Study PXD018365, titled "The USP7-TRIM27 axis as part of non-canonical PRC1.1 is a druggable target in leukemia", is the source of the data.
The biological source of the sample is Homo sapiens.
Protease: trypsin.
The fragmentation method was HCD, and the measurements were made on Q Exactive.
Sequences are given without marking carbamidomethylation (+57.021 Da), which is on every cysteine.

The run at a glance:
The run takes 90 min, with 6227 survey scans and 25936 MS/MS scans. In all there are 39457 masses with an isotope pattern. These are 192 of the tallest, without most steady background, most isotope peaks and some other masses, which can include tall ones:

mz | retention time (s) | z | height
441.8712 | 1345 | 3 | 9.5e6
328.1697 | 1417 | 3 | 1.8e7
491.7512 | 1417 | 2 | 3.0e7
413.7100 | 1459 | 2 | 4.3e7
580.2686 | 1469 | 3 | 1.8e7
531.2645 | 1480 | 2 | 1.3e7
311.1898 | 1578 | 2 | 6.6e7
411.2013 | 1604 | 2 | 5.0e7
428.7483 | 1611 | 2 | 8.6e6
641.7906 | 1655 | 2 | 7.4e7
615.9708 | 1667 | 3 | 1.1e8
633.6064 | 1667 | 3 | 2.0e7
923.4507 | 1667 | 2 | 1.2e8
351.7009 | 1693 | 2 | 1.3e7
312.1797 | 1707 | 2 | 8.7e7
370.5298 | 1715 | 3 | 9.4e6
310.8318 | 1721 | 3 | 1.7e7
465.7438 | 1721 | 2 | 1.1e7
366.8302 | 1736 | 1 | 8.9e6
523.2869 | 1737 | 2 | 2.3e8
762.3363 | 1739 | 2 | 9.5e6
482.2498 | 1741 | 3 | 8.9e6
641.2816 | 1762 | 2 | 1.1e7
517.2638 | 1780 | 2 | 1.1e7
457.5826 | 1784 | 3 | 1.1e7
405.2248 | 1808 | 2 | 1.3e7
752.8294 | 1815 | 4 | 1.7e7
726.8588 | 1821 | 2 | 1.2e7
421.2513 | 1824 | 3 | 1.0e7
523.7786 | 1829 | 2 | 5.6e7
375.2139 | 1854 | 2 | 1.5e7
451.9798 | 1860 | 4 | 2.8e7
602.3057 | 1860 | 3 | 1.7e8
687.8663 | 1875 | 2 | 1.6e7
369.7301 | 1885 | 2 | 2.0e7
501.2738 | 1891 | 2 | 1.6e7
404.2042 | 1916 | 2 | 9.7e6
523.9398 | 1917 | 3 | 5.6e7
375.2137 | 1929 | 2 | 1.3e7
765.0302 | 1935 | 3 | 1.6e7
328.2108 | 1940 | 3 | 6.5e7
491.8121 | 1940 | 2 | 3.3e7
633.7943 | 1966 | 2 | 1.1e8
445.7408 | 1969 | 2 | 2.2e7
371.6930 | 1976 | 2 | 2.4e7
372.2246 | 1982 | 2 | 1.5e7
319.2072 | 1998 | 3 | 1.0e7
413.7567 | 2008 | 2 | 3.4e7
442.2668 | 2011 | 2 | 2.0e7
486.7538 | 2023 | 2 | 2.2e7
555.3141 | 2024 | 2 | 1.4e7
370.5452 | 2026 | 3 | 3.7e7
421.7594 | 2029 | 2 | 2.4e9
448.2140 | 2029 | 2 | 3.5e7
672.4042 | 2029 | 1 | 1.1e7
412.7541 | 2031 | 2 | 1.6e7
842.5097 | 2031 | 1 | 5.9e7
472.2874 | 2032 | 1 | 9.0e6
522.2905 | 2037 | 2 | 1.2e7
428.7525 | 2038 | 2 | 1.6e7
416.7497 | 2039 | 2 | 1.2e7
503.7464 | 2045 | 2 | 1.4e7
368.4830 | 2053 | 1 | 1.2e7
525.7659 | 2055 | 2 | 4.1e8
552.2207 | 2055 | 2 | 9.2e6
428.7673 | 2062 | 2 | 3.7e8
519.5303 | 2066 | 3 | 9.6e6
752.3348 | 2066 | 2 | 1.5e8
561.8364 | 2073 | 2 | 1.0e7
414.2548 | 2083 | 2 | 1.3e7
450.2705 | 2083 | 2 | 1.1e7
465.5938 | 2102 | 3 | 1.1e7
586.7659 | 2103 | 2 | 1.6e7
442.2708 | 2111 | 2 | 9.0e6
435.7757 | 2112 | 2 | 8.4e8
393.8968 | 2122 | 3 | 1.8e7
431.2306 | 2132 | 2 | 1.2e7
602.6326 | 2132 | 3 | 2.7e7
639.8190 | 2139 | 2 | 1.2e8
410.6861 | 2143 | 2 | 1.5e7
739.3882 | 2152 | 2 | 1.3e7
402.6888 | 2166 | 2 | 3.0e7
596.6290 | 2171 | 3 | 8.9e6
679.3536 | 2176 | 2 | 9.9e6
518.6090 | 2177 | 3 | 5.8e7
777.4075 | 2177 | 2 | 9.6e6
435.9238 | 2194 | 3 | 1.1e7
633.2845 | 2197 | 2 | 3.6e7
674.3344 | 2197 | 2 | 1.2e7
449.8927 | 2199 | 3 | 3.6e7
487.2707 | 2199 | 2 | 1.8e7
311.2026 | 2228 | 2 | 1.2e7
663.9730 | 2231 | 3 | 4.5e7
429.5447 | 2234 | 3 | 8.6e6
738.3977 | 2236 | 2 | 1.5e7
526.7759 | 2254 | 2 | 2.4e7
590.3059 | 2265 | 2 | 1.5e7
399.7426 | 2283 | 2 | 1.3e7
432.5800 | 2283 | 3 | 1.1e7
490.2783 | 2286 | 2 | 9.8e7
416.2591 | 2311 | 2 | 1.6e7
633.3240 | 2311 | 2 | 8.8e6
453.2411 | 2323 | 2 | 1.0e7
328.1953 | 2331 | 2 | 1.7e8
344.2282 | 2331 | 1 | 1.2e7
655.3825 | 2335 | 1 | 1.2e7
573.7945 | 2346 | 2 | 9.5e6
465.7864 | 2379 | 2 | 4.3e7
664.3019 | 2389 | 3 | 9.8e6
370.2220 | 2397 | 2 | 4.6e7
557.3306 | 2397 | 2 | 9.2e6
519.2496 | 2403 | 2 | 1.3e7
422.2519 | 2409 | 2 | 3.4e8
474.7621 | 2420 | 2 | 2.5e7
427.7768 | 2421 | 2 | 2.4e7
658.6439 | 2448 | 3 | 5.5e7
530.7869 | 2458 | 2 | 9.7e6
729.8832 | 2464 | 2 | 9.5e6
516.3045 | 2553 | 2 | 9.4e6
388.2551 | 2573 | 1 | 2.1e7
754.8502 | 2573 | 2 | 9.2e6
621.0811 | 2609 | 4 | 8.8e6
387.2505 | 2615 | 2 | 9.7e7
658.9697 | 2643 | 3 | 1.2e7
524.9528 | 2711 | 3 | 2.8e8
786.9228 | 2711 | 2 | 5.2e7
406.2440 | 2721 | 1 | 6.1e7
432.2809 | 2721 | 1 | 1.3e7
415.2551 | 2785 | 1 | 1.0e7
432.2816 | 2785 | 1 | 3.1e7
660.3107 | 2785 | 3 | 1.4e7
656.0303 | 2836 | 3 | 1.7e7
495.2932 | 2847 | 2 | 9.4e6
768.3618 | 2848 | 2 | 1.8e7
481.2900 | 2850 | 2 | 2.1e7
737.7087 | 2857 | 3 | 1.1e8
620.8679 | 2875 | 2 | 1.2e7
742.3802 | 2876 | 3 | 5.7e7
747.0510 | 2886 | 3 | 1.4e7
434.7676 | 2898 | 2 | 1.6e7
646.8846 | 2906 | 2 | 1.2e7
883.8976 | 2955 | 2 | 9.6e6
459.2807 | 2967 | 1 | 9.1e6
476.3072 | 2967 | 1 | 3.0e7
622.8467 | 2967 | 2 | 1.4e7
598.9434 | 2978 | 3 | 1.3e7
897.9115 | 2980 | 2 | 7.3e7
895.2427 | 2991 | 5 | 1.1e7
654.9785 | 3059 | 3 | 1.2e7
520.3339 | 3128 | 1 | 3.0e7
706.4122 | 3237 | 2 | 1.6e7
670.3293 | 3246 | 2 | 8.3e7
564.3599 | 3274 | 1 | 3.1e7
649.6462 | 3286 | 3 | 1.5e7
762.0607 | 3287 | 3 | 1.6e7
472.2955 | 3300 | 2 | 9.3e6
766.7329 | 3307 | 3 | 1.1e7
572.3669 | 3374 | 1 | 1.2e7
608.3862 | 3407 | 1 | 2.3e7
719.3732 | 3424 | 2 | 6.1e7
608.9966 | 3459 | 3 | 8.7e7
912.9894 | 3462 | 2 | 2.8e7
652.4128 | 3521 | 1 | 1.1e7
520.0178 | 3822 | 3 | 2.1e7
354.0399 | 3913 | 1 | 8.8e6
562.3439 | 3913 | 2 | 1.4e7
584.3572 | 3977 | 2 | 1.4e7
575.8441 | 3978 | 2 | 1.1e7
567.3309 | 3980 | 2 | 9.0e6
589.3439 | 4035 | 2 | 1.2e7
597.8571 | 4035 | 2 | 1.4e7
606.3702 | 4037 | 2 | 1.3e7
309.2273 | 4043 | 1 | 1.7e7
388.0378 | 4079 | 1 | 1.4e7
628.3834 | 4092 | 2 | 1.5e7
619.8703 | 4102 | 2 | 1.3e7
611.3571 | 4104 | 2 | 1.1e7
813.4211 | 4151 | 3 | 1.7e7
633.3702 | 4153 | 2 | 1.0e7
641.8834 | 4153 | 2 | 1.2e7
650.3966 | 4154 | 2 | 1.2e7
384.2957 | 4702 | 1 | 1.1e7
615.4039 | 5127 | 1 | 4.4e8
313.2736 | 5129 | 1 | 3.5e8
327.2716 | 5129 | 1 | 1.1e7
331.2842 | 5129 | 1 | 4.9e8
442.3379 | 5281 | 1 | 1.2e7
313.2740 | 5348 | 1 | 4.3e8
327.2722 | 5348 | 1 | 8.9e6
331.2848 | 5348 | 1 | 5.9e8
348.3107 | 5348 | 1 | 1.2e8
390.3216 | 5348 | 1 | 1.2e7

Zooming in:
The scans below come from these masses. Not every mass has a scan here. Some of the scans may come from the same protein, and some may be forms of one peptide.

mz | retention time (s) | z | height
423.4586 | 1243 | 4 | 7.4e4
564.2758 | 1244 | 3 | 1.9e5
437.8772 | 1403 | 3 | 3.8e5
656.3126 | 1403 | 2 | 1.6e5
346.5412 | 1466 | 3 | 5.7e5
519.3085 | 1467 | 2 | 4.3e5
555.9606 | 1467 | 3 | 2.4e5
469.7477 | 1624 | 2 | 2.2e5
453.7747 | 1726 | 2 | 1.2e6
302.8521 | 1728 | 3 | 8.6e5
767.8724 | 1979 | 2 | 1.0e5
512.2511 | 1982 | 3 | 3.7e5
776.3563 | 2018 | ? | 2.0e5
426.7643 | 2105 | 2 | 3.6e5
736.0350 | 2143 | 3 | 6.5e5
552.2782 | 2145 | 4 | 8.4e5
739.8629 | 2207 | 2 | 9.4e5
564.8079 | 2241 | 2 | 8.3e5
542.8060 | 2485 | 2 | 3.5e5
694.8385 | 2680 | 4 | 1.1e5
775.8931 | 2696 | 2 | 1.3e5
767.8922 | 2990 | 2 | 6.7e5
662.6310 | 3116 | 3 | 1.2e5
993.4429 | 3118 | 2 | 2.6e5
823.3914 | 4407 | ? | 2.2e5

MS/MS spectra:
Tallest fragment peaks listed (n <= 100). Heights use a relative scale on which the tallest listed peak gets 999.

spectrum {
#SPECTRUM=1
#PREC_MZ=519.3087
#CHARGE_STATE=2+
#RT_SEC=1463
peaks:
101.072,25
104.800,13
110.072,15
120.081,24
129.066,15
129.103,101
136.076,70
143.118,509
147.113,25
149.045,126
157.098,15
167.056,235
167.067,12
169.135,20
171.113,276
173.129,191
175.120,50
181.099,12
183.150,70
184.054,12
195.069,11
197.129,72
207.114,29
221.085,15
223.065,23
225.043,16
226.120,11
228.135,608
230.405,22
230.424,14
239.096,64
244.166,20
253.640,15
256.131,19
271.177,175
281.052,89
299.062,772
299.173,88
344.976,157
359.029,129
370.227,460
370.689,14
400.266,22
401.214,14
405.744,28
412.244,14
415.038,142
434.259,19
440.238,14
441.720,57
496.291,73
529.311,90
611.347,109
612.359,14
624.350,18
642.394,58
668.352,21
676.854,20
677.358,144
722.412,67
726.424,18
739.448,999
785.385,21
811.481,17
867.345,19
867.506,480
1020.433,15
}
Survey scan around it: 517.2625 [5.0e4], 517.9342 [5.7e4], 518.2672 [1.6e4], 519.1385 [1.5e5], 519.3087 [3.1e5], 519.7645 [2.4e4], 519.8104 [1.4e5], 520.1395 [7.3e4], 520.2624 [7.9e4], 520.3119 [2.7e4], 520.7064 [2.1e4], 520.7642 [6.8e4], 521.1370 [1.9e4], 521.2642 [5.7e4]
Ions assigned: [(175.120, "y1"), (401.214, "y3"), (642.394, "y5"), (739.448, "y6"), (370.227, "y6^2+"), (405.744, "y7^2+"), (228.135, "b2"), (299.173, "b3"), (496.291, "y4-18"), (722.412, "y6-17"), (101.072, "a1"), (271.177, "a3")]
Top hit: QVAPKLPER
Chance of being right: 90%
Protein: EF-hand calcium-binding domain-containing protein 11 (EFCAB11, Q9BUY7)

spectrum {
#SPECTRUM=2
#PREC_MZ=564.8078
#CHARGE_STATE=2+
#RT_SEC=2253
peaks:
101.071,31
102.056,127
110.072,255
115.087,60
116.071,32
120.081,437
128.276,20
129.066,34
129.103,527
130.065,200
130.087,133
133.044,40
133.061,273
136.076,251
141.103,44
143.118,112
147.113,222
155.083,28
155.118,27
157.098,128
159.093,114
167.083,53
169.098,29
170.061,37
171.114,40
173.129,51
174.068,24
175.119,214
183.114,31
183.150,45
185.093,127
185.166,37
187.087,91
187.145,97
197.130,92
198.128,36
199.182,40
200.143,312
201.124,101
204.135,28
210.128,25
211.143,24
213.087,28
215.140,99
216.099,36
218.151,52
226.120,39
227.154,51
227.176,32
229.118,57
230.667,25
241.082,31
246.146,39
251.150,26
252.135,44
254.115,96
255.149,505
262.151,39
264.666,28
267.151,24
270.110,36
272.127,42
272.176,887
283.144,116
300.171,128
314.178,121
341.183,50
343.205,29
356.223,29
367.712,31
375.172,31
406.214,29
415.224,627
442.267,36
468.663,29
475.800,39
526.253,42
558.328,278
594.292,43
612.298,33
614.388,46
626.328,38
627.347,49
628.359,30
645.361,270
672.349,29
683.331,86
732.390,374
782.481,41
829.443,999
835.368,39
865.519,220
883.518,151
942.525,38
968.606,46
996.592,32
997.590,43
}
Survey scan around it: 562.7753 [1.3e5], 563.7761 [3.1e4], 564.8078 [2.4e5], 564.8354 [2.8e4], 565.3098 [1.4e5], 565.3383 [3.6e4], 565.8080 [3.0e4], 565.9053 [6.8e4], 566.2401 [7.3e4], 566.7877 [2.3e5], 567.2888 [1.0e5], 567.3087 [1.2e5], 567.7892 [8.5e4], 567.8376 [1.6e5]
Ions assigned: [(147.113, "y1"), (218.151, "y2"), (558.328, "y6"), (645.361, "y7"), (732.390, "y8"), (829.443, "y9"), (415.224, "y9^2+"), (942.525, "y10"), (300.171, "b2"), (129.103, "y1-18"), (130.087, "y1-17"), (201.124, "y2-17"), (627.347, "y7-18"), (314.178, "y7-18^2+"), (406.214, "y9-18^2+"), (272.176, "a2"), (254.115, "internal PSS-18"), (272.127, "internal PSS"), (341.183, "internal PSGV"), (159.093, "imm. W")]
Top hit: WLPSSPSGVAK
Chance of being right: 99%
Protein: MAX gene-associated protein (MGA, Q8IWI9)

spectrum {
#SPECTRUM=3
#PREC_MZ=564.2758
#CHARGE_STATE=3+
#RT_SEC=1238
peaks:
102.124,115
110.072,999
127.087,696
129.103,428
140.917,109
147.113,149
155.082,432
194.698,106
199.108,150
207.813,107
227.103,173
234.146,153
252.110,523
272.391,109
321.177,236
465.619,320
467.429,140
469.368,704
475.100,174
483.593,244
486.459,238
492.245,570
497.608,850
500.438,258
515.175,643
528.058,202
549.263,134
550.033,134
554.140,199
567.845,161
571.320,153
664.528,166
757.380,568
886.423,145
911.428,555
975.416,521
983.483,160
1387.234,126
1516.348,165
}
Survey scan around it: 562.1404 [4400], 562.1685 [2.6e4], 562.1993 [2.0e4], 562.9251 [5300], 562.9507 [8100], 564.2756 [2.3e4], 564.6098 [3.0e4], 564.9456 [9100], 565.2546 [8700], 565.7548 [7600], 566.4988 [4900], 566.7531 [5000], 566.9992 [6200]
Ions assigned: [(147.113, "y1"), (234.146, "y2"), (321.177, "y3"), (571.320, "y5"), (757.380, "y7"), (886.423, "y8"), (983.483, "y9"), (492.245, "y9^2+"), (549.263, "y10^2+"), (252.110, "b2"), (129.103, "y1-18"), (110.072, "imm. H")]
Top hit: HNKVDNPEADHLSSK
Chance of being right: 99%
Protein: MAX gene-associated protein (MGA, Q8IWI9)

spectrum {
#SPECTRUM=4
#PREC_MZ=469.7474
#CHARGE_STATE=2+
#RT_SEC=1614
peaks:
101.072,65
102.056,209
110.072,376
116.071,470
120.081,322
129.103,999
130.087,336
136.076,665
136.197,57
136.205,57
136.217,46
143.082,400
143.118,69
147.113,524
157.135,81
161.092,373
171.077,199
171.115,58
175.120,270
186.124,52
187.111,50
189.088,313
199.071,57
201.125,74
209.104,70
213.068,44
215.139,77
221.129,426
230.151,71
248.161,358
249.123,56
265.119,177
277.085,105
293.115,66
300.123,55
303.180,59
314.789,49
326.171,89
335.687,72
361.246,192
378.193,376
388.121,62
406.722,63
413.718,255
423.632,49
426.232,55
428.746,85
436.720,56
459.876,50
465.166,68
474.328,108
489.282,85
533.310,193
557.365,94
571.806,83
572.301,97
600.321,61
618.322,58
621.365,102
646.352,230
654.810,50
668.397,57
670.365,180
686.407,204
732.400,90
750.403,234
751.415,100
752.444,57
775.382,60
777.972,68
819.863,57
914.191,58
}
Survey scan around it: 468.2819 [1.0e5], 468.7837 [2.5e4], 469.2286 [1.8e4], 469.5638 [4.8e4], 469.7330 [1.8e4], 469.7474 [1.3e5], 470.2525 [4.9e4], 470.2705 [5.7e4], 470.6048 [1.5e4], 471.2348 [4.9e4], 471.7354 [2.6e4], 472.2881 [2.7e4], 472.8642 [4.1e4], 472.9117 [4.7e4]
Ions assigned: [(147.113, "y1"), (248.161, "y2"), (361.246, "y3"), (474.328, "y4"), (621.365, "y5"), (750.403, "y6"), (426.232, "y7^2+"), (189.088, "b2"), (465.166, "b4"), (129.103, "y1-18"), (130.087, "y1-17"), (230.151, "y2-18"), (557.365, "y5-64"), (686.407, "y6-64"), (732.400, "y6-18"), (171.077, "b2-18"), (300.123, "b3-18"), (161.092, "a2"), (102.056, "imm. E")]
Top hit: STEM(ox)ILTK
Chance of being right: 99%
Protein: MAX gene-associated protein (MGA, Q8IWI9)

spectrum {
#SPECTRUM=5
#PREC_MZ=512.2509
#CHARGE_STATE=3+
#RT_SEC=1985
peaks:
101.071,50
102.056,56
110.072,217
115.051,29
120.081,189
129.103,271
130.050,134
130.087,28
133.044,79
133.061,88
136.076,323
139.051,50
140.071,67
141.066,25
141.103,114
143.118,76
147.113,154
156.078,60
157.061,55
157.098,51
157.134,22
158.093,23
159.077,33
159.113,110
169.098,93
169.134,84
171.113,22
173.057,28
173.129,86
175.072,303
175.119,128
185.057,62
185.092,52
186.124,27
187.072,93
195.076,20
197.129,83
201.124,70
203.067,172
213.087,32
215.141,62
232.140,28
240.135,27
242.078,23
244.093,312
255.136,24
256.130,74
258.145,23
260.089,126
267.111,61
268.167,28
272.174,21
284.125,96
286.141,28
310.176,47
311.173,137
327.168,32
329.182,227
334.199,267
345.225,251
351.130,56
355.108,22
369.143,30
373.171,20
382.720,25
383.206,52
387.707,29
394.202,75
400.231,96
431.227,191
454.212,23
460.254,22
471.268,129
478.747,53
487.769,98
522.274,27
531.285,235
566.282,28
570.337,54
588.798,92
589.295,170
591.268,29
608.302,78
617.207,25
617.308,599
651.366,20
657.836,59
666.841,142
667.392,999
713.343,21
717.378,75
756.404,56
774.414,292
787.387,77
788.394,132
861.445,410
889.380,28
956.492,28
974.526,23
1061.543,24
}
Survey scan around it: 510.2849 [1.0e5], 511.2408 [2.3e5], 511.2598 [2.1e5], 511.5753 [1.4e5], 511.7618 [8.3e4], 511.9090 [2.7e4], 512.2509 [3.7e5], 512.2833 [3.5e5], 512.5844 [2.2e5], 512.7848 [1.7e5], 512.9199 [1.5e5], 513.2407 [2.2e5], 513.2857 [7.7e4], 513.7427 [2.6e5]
Ions assigned: [(175.119, "y1"), (232.140, "y2"), (345.225, "y3"), (460.254, "y4"), (589.295, "y5"), (717.378, "y6"), (774.414, "y7"), (387.707, "y7^2+"), (861.445, "y8"), (431.227, "y8^2+"), (974.526, "y9"), (487.769, "y9^2+"), (531.285, "y10^2+"), (588.798, "y11^2+"), (617.308, "y12^2+"), (666.841, "y13^2+"), (203.067, "b2"), (158.093, "y1-17"), (286.141, "y5-18^2+"), (756.404, "y7-18"), (522.274, "y10-18^2+"), (608.302, "y12-18^2+"), (657.836, "y13-18^2+"), (185.057, "b2-18"), (284.125, "b3-18"), (175.072, "a2"), (240.135, "internal LSG-18"), (242.078, "internal GDS-18"), (258.145, "internal LSG"), (260.089, "internal GDS"), (373.171, "internal KED"), (102.056, "imm. E")]
Top hit: DSVGDSLSGKEDLGR
Chance of being right: 99%
Protein: MAX gene-associated protein (MGA, Q8IWI9)
Likely also present: ADGLPVAPQR (2+), giving b2 187.072, b3 244.093, y3 400.231, y4 471.268, y5 570.337, y6 667.392

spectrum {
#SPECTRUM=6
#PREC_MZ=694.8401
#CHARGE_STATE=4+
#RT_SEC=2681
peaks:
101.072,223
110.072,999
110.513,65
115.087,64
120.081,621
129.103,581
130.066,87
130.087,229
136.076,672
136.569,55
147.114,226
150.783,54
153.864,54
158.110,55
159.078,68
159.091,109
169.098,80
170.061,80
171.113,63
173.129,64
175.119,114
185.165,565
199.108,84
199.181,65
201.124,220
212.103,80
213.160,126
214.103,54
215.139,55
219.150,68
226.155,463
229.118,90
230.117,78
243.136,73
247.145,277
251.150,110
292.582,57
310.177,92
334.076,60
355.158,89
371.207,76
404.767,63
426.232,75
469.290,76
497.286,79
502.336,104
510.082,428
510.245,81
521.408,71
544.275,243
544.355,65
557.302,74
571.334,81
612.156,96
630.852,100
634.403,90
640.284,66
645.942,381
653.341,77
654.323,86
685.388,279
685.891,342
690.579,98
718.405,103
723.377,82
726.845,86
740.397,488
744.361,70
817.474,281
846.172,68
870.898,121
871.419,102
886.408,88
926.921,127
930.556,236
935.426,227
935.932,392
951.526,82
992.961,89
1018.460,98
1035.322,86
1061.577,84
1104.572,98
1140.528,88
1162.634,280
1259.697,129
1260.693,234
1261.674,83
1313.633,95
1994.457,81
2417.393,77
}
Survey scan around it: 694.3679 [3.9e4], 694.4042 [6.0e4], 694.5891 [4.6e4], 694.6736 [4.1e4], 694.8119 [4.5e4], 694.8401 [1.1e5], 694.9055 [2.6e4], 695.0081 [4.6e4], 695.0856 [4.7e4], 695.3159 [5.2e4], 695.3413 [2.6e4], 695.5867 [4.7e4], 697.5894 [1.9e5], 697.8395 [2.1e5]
Ions assigned: [(147.114, "y1"), (310.177, "y2"), (544.275, "y4"), (740.397, "y6"), (247.145, "b2"), (497.286, "b4"), (723.377, "b6"), (726.845, "b13^2+"), (744.361, "b19^3+"), (129.103, "y1-18"), (130.087, "y1-17"), (219.150, "a2"), (469.290, "a4"), (101.072, "imm. Q"), (110.072, "imm. H"), (120.081, "imm. F"), (136.076, "imm. Y"), (159.091, "imm. W")]
Top hit: VFIHPESPSTGHYWMHQPVSFYK at M+2
Chance of being right: 90%
Protein: MAX gene-associated protein (MGA, Q8IWI9)

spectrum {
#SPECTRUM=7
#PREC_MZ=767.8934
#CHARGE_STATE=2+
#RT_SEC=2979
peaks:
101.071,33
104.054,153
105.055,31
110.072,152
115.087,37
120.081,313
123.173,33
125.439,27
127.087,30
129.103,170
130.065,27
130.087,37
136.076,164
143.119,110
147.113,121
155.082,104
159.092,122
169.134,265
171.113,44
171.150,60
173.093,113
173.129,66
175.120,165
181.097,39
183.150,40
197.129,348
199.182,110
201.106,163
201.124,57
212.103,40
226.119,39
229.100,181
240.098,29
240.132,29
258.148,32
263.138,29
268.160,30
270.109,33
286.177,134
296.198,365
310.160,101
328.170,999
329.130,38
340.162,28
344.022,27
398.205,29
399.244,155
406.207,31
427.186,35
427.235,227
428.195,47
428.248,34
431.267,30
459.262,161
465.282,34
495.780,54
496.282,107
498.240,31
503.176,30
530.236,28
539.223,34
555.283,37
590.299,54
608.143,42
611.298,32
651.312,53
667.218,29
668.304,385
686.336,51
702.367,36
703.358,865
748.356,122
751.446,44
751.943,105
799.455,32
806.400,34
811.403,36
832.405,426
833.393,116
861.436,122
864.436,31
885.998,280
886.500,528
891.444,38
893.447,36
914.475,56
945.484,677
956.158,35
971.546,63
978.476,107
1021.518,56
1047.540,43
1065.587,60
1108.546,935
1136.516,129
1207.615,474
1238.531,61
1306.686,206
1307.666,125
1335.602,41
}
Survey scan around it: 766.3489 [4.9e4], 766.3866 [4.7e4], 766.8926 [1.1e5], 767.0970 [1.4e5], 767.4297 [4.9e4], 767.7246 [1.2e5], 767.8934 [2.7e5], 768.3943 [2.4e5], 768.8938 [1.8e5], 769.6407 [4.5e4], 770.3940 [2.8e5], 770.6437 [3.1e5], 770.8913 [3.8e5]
Ions assigned: [(175.120, "y1"), (703.358, "y6"), (832.405, "y7"), (945.484, "y8"), (1108.546, "y9"), (1207.615, "y10"), (1306.686, "y11"), (702.367, "y12^2+"), (229.100, "b2"), (328.170, "b3"), (427.235, "b4"), (590.299, "b5"), (686.336, "y6-17"), (310.160, "b3-18"), (201.106, "a2"), (399.244, "a4"), (143.119, "internal AV-28"), (169.134, "internal PV-28"), (171.113, "internal AV"), (173.129, "internal VT-28"), (197.129, "internal PV"), (201.124, "internal VT"), (263.138, "internal VY"), (296.198, "internal PVV"), (329.130, "internal PCA"), (428.195, "internal PCAV"), (459.262, "internal PVVY"), (104.054, "imm. M"), (136.076, "imm. Y"), (105.055, "imm. M 13C")]
Top hit: MPVVYLEPCAVTR
Chance of being right: 99%
Protein: MAX gene-associated protein (MGA, Q8IWI9)

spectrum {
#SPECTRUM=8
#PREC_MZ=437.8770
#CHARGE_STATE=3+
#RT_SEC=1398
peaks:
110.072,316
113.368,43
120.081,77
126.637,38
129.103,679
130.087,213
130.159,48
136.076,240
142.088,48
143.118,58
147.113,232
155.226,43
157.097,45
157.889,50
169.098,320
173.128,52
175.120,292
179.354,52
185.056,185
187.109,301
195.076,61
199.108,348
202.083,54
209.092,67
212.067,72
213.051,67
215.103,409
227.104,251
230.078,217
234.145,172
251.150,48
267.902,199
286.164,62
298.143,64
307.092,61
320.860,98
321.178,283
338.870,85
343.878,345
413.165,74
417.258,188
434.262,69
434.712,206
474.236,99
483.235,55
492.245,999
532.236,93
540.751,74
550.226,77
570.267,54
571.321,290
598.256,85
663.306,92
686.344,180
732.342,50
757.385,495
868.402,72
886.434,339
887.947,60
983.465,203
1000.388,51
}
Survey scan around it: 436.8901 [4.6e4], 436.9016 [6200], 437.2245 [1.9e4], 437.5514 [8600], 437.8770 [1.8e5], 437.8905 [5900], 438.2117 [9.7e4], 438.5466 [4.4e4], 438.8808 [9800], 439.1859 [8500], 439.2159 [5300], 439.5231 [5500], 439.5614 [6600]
Relative to scan 3, this peptide measures about 379.20 Da lighter. Shared peaks include that scan's y1, y2, y3, y5, y7, y8 and y9^2+.
Ions assigned: [(147.113, "y1"), (234.145, "y2"), (321.178, "y3"), (434.262, "y4"), (571.321, "y5"), (286.164, "y5^2+"), (686.344, "y6"), (757.385, "y7"), (886.434, "y8"), (492.245, "y9^2+"), (215.103, "b2"), (129.103, "y1-18"), (130.087, "y1-17"), (434.712, "y8-18^2+"), (483.235, "y9-18^2+"), (540.751, "y10-17^2+"), (187.109, "a2"), (199.108, "internal PE-28"), (202.083, "internal DN-28"), (209.092, "internal PE-18"), (227.104, "internal PE"), (230.078, "internal DN"), (251.150, "internal HL"), (298.143, "internal PEA"), (413.165, "internal PEAD"), (550.226, "internal PEADH"), (663.306, "internal PEADHL"), (110.072, "imm. H")]
Top hit: VDNPEADHLSSK
Chance of being right: 99%
Protein: MAX gene-associated protein (MGA, Q8IWI9)

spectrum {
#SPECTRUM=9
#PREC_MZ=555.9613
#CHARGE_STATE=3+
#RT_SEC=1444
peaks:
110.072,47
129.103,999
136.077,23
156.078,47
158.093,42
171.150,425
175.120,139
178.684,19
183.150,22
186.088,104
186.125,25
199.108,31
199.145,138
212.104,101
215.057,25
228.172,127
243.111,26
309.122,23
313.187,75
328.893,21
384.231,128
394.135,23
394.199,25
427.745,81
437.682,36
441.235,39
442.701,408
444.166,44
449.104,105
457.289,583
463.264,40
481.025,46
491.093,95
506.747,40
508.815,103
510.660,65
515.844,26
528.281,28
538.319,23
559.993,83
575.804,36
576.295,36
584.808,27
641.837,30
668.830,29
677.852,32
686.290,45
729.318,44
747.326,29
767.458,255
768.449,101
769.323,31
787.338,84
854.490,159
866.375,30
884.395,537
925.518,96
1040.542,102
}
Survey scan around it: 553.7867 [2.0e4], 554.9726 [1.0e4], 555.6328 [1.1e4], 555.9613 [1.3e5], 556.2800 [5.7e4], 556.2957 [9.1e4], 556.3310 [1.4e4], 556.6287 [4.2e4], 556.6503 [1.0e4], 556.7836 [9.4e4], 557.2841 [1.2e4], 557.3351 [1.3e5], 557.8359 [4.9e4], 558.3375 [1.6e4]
Ions assigned: [(175.120, "y1"), (457.289, "y4"), (767.458, "y7"), (854.490, "y8"), (427.745, "y8^2+"), (925.518, "y9"), (463.264, "y9^2+"), (1040.542, "y10"), (584.808, "y11^2+"), (641.837, "y12^2+"), (199.145, "b2"), (313.187, "b3"), (384.231, "b4"), (158.093, "y1-17"), (575.804, "y11-18^2+"), (576.295, "y11-17^2+"), (668.830, "y13-17^2+"), (171.150, "a2")]
Top hit: VVNANQN(deam)ASPNVPGKR
Chance of being right: 95%
Protein: MAX gene-associated protein (MGA, Q8IWI9)

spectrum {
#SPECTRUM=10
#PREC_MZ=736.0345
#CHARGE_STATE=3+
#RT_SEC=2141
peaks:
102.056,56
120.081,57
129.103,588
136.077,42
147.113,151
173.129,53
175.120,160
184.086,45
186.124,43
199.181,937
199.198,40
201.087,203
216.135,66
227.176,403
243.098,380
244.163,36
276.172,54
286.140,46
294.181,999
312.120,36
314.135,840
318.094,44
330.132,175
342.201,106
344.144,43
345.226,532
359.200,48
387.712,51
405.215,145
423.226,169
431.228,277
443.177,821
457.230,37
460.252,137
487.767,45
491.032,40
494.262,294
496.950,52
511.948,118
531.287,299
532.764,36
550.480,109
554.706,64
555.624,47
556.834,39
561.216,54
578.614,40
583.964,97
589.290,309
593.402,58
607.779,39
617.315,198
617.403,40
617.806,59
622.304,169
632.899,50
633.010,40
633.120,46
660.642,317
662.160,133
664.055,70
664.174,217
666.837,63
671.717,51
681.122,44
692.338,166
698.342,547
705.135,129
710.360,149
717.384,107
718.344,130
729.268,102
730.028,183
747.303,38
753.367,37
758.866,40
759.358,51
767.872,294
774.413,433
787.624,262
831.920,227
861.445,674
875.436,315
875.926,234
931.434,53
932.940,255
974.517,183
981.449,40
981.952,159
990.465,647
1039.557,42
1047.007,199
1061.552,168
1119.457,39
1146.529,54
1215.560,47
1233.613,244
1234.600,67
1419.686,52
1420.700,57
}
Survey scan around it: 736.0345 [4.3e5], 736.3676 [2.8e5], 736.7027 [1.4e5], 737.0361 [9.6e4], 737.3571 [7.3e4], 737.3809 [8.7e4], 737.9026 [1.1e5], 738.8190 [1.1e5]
Compared with scan 5, this peptide measures about 671.35 Da heavier. Shared peaks include scan 5's y7^2+, y8, y8^2+, y9, y9^2+, y10^2+, y12^2+ and y13^2+.
Ions assigned: [(175.120, "y1"), (345.226, "y3"), (460.252, "y4"), (589.290, "y5"), (717.384, "y6"), (359.200, "y6^2+"), (774.413, "y7"), (387.712, "y7^2+"), (861.445, "y8"), (431.228, "y8^2+"), (974.517, "y9"), (487.767, "y9^2+"), (1061.552, "y10"), (531.287, "y10^2+"), (1233.613, "y12"), (617.315, "y12^2+"), (666.837, "y13^2+"), (1419.686, "y14"), (710.360, "y14^2+"), (767.872, "y15^2+"), (831.920, "y16^2+"), (875.436, "y17^2+"), (932.940, "y18^2+"), (622.304, "y18^3+"), (990.465, "y19^2+"), (660.642, "y19^3+"), (1047.007, "y20^2+"), (698.342, "y20^3+"), (227.176, "b2"), (342.201, "b3"), (457.230, "b4"), (931.434, "b18^2+"), (286.140, "y5-18^2+"), (758.866, "y15-18^2+"), (759.358, "y15-17^2+"), (981.449, "y19-18^2+"), (981.952, "y19-17^2+"), (1215.560, "b12-17"), (607.779, "b12-18^2+"), (199.181, "a2"), (730.028, "parent-18^3+"), (186.124, "internal GK"), (216.135, "internal SK"), (318.094, "internal DDS"), (344.144, "internal LDD"), (102.056, "imm. E"), (1420.700, "y14 13C")]
Top hit: ILDDSKDSVGDSLSGKEDLGR
Chance of being right: 99%
Protein: MAX gene-associated protein (MGA, Q8IWI9)

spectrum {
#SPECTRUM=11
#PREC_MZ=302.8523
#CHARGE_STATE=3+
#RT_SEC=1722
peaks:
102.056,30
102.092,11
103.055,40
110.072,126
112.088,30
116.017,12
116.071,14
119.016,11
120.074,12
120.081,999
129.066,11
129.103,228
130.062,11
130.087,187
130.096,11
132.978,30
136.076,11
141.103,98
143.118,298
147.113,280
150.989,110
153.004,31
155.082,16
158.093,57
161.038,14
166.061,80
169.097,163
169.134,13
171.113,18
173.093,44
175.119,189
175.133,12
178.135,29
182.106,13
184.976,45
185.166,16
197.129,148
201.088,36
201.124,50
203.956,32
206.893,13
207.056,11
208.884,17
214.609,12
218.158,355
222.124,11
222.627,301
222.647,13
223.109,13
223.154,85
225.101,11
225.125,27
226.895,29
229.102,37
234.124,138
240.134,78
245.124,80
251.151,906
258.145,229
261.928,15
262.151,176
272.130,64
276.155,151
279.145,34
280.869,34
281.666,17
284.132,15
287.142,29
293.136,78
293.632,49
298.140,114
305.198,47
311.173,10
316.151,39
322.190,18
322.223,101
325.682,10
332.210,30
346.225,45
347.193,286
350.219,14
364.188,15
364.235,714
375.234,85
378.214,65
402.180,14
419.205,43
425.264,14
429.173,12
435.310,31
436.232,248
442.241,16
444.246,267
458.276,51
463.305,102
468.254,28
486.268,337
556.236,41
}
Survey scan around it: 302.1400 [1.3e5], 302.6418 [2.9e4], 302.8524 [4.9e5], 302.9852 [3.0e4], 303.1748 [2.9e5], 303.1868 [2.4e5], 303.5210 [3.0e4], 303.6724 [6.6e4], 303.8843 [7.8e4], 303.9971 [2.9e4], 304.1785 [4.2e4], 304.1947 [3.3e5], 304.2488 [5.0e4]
Ions assigned: [(147.113, "y1"), (276.155, "y2"), (347.193, "y3"), (444.246, "y4"), (222.627, "y4^2+"), (251.151, "b2"), (364.235, "b3"), (463.305, "b4"), (129.103, "y1-18"), (130.087, "y1-17"), (258.145, "y2-18"), (346.225, "b3-18"), (223.154, "a2"), (435.310, "a4"), (298.140, "internal PAE"), (350.219, "internal HLV"), (102.056, "imm. E"), (110.072, "imm. H")]
Top hit: LHLVPAEK
Chance of being right: 99%
Protein: MAX gene-associated protein (MGA, Q8IWI9)

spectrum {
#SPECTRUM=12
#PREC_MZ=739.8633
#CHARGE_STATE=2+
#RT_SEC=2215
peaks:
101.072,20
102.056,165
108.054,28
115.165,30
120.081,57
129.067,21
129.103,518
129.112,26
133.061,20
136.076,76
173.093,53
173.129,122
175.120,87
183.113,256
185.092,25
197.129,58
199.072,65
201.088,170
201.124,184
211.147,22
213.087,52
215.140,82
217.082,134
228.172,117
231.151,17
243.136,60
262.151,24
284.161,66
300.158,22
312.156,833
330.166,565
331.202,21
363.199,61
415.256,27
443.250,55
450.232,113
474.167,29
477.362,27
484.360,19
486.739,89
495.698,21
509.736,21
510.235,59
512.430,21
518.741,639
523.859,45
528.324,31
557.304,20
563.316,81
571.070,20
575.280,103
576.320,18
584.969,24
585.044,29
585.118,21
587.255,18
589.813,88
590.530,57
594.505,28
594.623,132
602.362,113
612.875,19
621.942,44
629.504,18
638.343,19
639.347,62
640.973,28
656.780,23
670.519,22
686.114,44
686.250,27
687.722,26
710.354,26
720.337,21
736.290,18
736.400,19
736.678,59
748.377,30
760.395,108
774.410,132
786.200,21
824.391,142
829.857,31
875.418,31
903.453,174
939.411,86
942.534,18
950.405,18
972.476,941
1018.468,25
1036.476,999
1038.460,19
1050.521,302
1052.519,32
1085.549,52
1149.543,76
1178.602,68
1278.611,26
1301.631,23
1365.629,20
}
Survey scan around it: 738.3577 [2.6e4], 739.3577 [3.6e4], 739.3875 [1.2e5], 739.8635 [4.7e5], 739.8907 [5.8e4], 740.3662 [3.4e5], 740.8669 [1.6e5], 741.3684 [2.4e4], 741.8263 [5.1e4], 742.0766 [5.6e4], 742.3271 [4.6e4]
Ions assigned: [(175.120, "y1"), (262.151, "y2"), (363.199, "y3"), (450.232, "y4"), (563.316, "y5"), (710.354, "y6"), (824.391, "y7"), (939.411, "y8"), (1036.476, "y9"), (518.741, "y9^2+"), (575.280, "y10^2+"), (1278.611, "y11"), (1365.629, "y12"), (201.124, "b2"), (330.166, "b3"), (443.250, "b4"), (760.395, "y7-64"), (875.418, "y8-64"), (972.476, "y9-64"), (1018.468, "y9-18"), (486.739, "y9-64^2+"), (509.736, "y9-18^2+"), (1301.631, "y12-64"), (183.113, "b2-18"), (312.156, "b3-18"), (173.129, "a2"), (415.256, "a4"), (185.092, "internal PD-28"), (199.072, "internal SE-18"), (213.087, "internal PD"), (215.140, "internal EL-28"), (217.082, "internal SE"), (243.136, "internal EL"), (474.167, "internal PDNM(ox)"), (102.056, "imm. E"), (129.112, "imm. R")]
Top hit: ISELPDNM(ox)LSTSR
Chance of being right: 99%
Protein: MAX gene-associated protein (MGA, Q8IWI9)
Likely also present: AEVKFEGDTLVNR (2+), giving b2 201.088, b3 300.158, y5 602.362, y7 774.410, y8 903.453, y9 1050.521

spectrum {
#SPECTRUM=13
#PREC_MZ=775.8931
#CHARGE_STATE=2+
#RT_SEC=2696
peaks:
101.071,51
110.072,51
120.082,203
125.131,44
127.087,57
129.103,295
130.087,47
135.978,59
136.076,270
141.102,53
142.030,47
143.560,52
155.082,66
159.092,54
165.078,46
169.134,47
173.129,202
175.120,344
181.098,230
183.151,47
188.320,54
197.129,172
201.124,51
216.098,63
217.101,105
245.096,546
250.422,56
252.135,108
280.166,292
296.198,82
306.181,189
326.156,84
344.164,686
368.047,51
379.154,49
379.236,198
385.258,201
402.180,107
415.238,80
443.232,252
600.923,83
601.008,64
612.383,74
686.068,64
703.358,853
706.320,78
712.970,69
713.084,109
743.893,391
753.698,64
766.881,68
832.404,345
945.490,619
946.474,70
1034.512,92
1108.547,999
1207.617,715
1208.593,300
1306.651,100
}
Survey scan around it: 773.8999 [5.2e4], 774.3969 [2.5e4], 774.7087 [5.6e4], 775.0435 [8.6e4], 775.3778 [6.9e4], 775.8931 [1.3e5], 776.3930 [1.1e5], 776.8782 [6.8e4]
Compared with scan 7, the neutral mass is about 16.00 Da heavier. The peaks in common include that scan's y1, y6, y7, y9 and y10. Moved by the same mass: that scan's b2 to 245.096, b3 to 344.164, b4 to 443.232.
Ions assigned: [(175.120, "y1"), (703.358, "y6"), (832.404, "y7"), (1108.547, "y9"), (1207.617, "y10"), (245.096, "b2"), (344.164, "b3"), (443.232, "b4"), (945.490, "b8"), (181.098, "b2-64"), (280.166, "b3-64"), (326.156, "b3-18"), (379.236, "b4-64"), (217.101, "a2"), (415.238, "a4"), (743.893, "parent-64^2+"), (766.881, "parent-18^2+"), (169.134, "internal PV-28"), (173.129, "internal VT-28"), (197.129, "internal PV"), (201.124, "internal VT"), (296.198, "internal PVV"), (136.076, "imm. Y")]
Top hit: M(ox)PVVYLEPCAVTR
Chance of being right: 99%
Protein: MAX gene-associated protein (MGA, Q8IWI9)

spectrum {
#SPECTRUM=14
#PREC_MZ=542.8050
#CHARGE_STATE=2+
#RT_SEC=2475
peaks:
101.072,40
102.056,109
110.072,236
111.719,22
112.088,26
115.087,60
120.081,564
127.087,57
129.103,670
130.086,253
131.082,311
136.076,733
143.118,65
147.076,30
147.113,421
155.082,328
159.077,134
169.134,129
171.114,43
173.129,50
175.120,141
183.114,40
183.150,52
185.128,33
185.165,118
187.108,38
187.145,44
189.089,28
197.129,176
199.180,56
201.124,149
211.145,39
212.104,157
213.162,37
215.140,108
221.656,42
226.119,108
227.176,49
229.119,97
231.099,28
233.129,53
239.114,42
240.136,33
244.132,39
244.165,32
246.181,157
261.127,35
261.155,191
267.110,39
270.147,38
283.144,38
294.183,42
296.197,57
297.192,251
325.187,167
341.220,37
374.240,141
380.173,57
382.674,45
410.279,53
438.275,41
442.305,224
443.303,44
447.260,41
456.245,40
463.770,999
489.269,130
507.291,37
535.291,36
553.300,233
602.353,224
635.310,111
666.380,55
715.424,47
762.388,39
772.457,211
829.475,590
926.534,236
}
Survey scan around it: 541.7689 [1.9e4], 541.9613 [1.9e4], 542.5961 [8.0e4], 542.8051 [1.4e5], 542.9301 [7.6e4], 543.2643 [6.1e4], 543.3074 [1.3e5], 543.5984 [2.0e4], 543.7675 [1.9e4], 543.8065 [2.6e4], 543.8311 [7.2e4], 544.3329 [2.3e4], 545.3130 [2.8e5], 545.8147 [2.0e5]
Ions assigned: [(147.113, "y1"), (261.155, "y2"), (374.240, "y3"), (489.269, "y4"), (602.353, "y5"), (772.457, "y7"), (829.475, "y8"), (926.534, "y9"), (463.770, "y9^2+"), (159.077, "b2"), (129.103, "y1-18"), (130.086, "y1-17"), (244.132, "y2-17"), (131.082, "a2"), (212.104, "internal PGG"), (226.119, "internal APG"), (325.187, "internal PGGI"), (341.220, "internal GGIL"), (438.275, "internal PGGIL"), (456.245, "internal LDLN"), (553.300, "internal PGGILD")]
Top hit: SAPGGILDLNK
Chance of being right: 99%
Protein: Transcription factor E2F6 (E2F6, O75461)

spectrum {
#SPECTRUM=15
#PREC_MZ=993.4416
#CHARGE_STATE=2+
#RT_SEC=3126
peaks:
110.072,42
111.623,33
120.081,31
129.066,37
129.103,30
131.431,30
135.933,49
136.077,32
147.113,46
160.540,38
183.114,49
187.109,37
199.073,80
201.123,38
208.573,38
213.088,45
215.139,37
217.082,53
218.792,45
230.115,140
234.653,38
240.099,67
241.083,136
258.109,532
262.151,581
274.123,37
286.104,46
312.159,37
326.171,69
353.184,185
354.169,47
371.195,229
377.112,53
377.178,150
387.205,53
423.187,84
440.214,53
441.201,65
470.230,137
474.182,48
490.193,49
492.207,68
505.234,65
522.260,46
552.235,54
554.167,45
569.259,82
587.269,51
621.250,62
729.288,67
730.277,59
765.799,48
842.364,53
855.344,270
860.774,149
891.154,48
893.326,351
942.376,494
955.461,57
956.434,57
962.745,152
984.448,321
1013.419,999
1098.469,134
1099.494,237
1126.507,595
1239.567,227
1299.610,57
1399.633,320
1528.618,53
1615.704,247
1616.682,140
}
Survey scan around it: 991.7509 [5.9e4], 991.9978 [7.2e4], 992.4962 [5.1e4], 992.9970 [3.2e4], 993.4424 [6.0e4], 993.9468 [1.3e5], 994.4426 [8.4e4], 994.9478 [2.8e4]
Ions assigned: [(262.151, "y2"), (377.178, "y3"), (492.207, "y4"), (621.250, "y5"), (855.344, "y7"), (942.376, "y8"), (1013.419, "y9"), (1126.507, "y10"), (1399.633, "y12"), (1615.704, "y14"), (258.109, "b2"), (371.195, "b3"), (587.269, "b5"), (240.099, "b2-18"), (241.083, "b2-17"), (353.184, "b3-18"), (354.169, "b3-17"), (440.214, "b4-18"), (441.201, "b4-17"), (569.259, "b5-18"), (729.288, "b6-18"), (730.277, "b6-17"), (842.364, "b7-18"), (955.461, "b8-18"), (956.434, "b8-17"), (230.115, "a2"), (984.448, "parent-18^2+"), (183.114, "internal IS-18"), (199.073, "internal SE-18"), (201.123, "internal IS"), (217.082, "internal SE"), (274.123, "internal CL"), (377.112, "internal SEC"), (387.205, "internal CLI"), (120.081, "imm. F")]
Top hit: QEISECLIASSFEDDSR
Chance of being right: 99%
Protein: MAX gene-associated protein (MGA, Q8IWI9)

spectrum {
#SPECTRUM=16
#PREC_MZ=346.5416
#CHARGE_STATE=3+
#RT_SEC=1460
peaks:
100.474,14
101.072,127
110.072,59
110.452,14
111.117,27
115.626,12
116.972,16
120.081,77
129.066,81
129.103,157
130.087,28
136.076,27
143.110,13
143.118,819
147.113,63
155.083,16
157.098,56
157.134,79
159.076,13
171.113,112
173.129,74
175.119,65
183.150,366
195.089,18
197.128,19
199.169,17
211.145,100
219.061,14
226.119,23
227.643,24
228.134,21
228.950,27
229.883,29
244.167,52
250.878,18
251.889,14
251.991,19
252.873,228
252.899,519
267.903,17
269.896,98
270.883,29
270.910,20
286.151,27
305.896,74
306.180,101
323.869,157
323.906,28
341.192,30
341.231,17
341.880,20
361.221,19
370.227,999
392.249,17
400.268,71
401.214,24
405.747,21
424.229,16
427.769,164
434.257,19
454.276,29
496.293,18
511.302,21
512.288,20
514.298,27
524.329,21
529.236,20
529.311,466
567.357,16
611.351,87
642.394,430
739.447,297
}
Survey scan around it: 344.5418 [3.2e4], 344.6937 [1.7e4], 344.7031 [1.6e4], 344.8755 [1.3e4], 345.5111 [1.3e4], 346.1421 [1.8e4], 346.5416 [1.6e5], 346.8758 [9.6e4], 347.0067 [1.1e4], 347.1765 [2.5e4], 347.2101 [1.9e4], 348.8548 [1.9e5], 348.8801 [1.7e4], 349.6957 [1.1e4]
The same neutral mass as scan 1, at another charge and at about the same time. The peaks in common include scan 1's b2, y1, y3, y5, y6, y6^2+ and y7^2+.
Ions assigned: [(175.119, "y1"), (401.214, "y3"), (514.298, "y4"), (642.394, "y5"), (739.447, "y6"), (370.227, "y6^2+"), (405.747, "y7^2+"), (228.134, "b2"), (286.151, "y2-18"), (496.293, "y4-18"), (361.221, "y6-18^2+"), (101.072, "a1")]
Top hit: QVAPKLPER
Chance of being right: 99%
Protein: EF-hand calcium-binding domain-containing protein 11 (EFCAB11, Q9BUY7)

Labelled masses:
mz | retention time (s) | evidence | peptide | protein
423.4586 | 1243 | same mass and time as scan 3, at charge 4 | HNKVDNPEADHLSSK | MGA
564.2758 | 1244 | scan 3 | HNKVDNPEADHLSSK | MGA
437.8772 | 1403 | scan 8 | VDNPEADHLSSK | MGA
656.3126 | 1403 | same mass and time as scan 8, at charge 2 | VDNPEADHLSSK | MGA
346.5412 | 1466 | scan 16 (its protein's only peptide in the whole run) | QVAPKLPER | EFCAB11 (rests on one peptide)
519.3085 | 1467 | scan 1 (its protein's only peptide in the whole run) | QVAPKLPER | EFCAB11 (rests on one peptide)
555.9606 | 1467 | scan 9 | VVNANQN(deam)ASPNVPGKR | MGA
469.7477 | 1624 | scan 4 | STEM(ox)ILTK | MGA
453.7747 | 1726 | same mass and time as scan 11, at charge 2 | LHLVPAEK | MGA
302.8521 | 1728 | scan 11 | LHLVPAEK | MGA
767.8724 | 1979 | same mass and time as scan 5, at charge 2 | DSVGDSLSGKEDLGR | MGA
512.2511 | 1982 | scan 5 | DSVGDSLSGKEDLGR | MGA
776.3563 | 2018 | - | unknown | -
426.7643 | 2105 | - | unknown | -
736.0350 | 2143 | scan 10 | ILDDSKDSVGDSLSGKEDLGR | MGA
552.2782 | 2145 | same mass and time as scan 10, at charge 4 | ILDDSKDSVGDSLSGKEDLGR | MGA
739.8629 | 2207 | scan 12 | ISELPDNM(ox)LSTSR | MGA
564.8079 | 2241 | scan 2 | WLPSSPSGVAK | MGA
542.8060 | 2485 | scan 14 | SAPGGILDLNK | E2F6
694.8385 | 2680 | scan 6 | VFIHPESPSTGHYWMHQPVSFYK at M+2 | MGA
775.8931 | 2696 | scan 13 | M(ox)PVVYLEPCAVTR | MGA
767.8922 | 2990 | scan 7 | MPVVYLEPCAVTR | MGA
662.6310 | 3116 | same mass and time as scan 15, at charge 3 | QEISECLIASSFEDDSR | MGA
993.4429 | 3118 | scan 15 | QEISECLIASSFEDDSR | MGA
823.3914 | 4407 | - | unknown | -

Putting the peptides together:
- Scans 2, 3, 4, 5, 6, 7, 8, 9, 10, 11, 12, 13 and 15: 12 peptides of MAX gene-associated protein (MGA, Q8IWI9). These scans cover residues 92-99, 156-178, 204-211, 350-366, 430-455, 466-478, 483-495, 565-585 and 599-614 of its 3065 residues.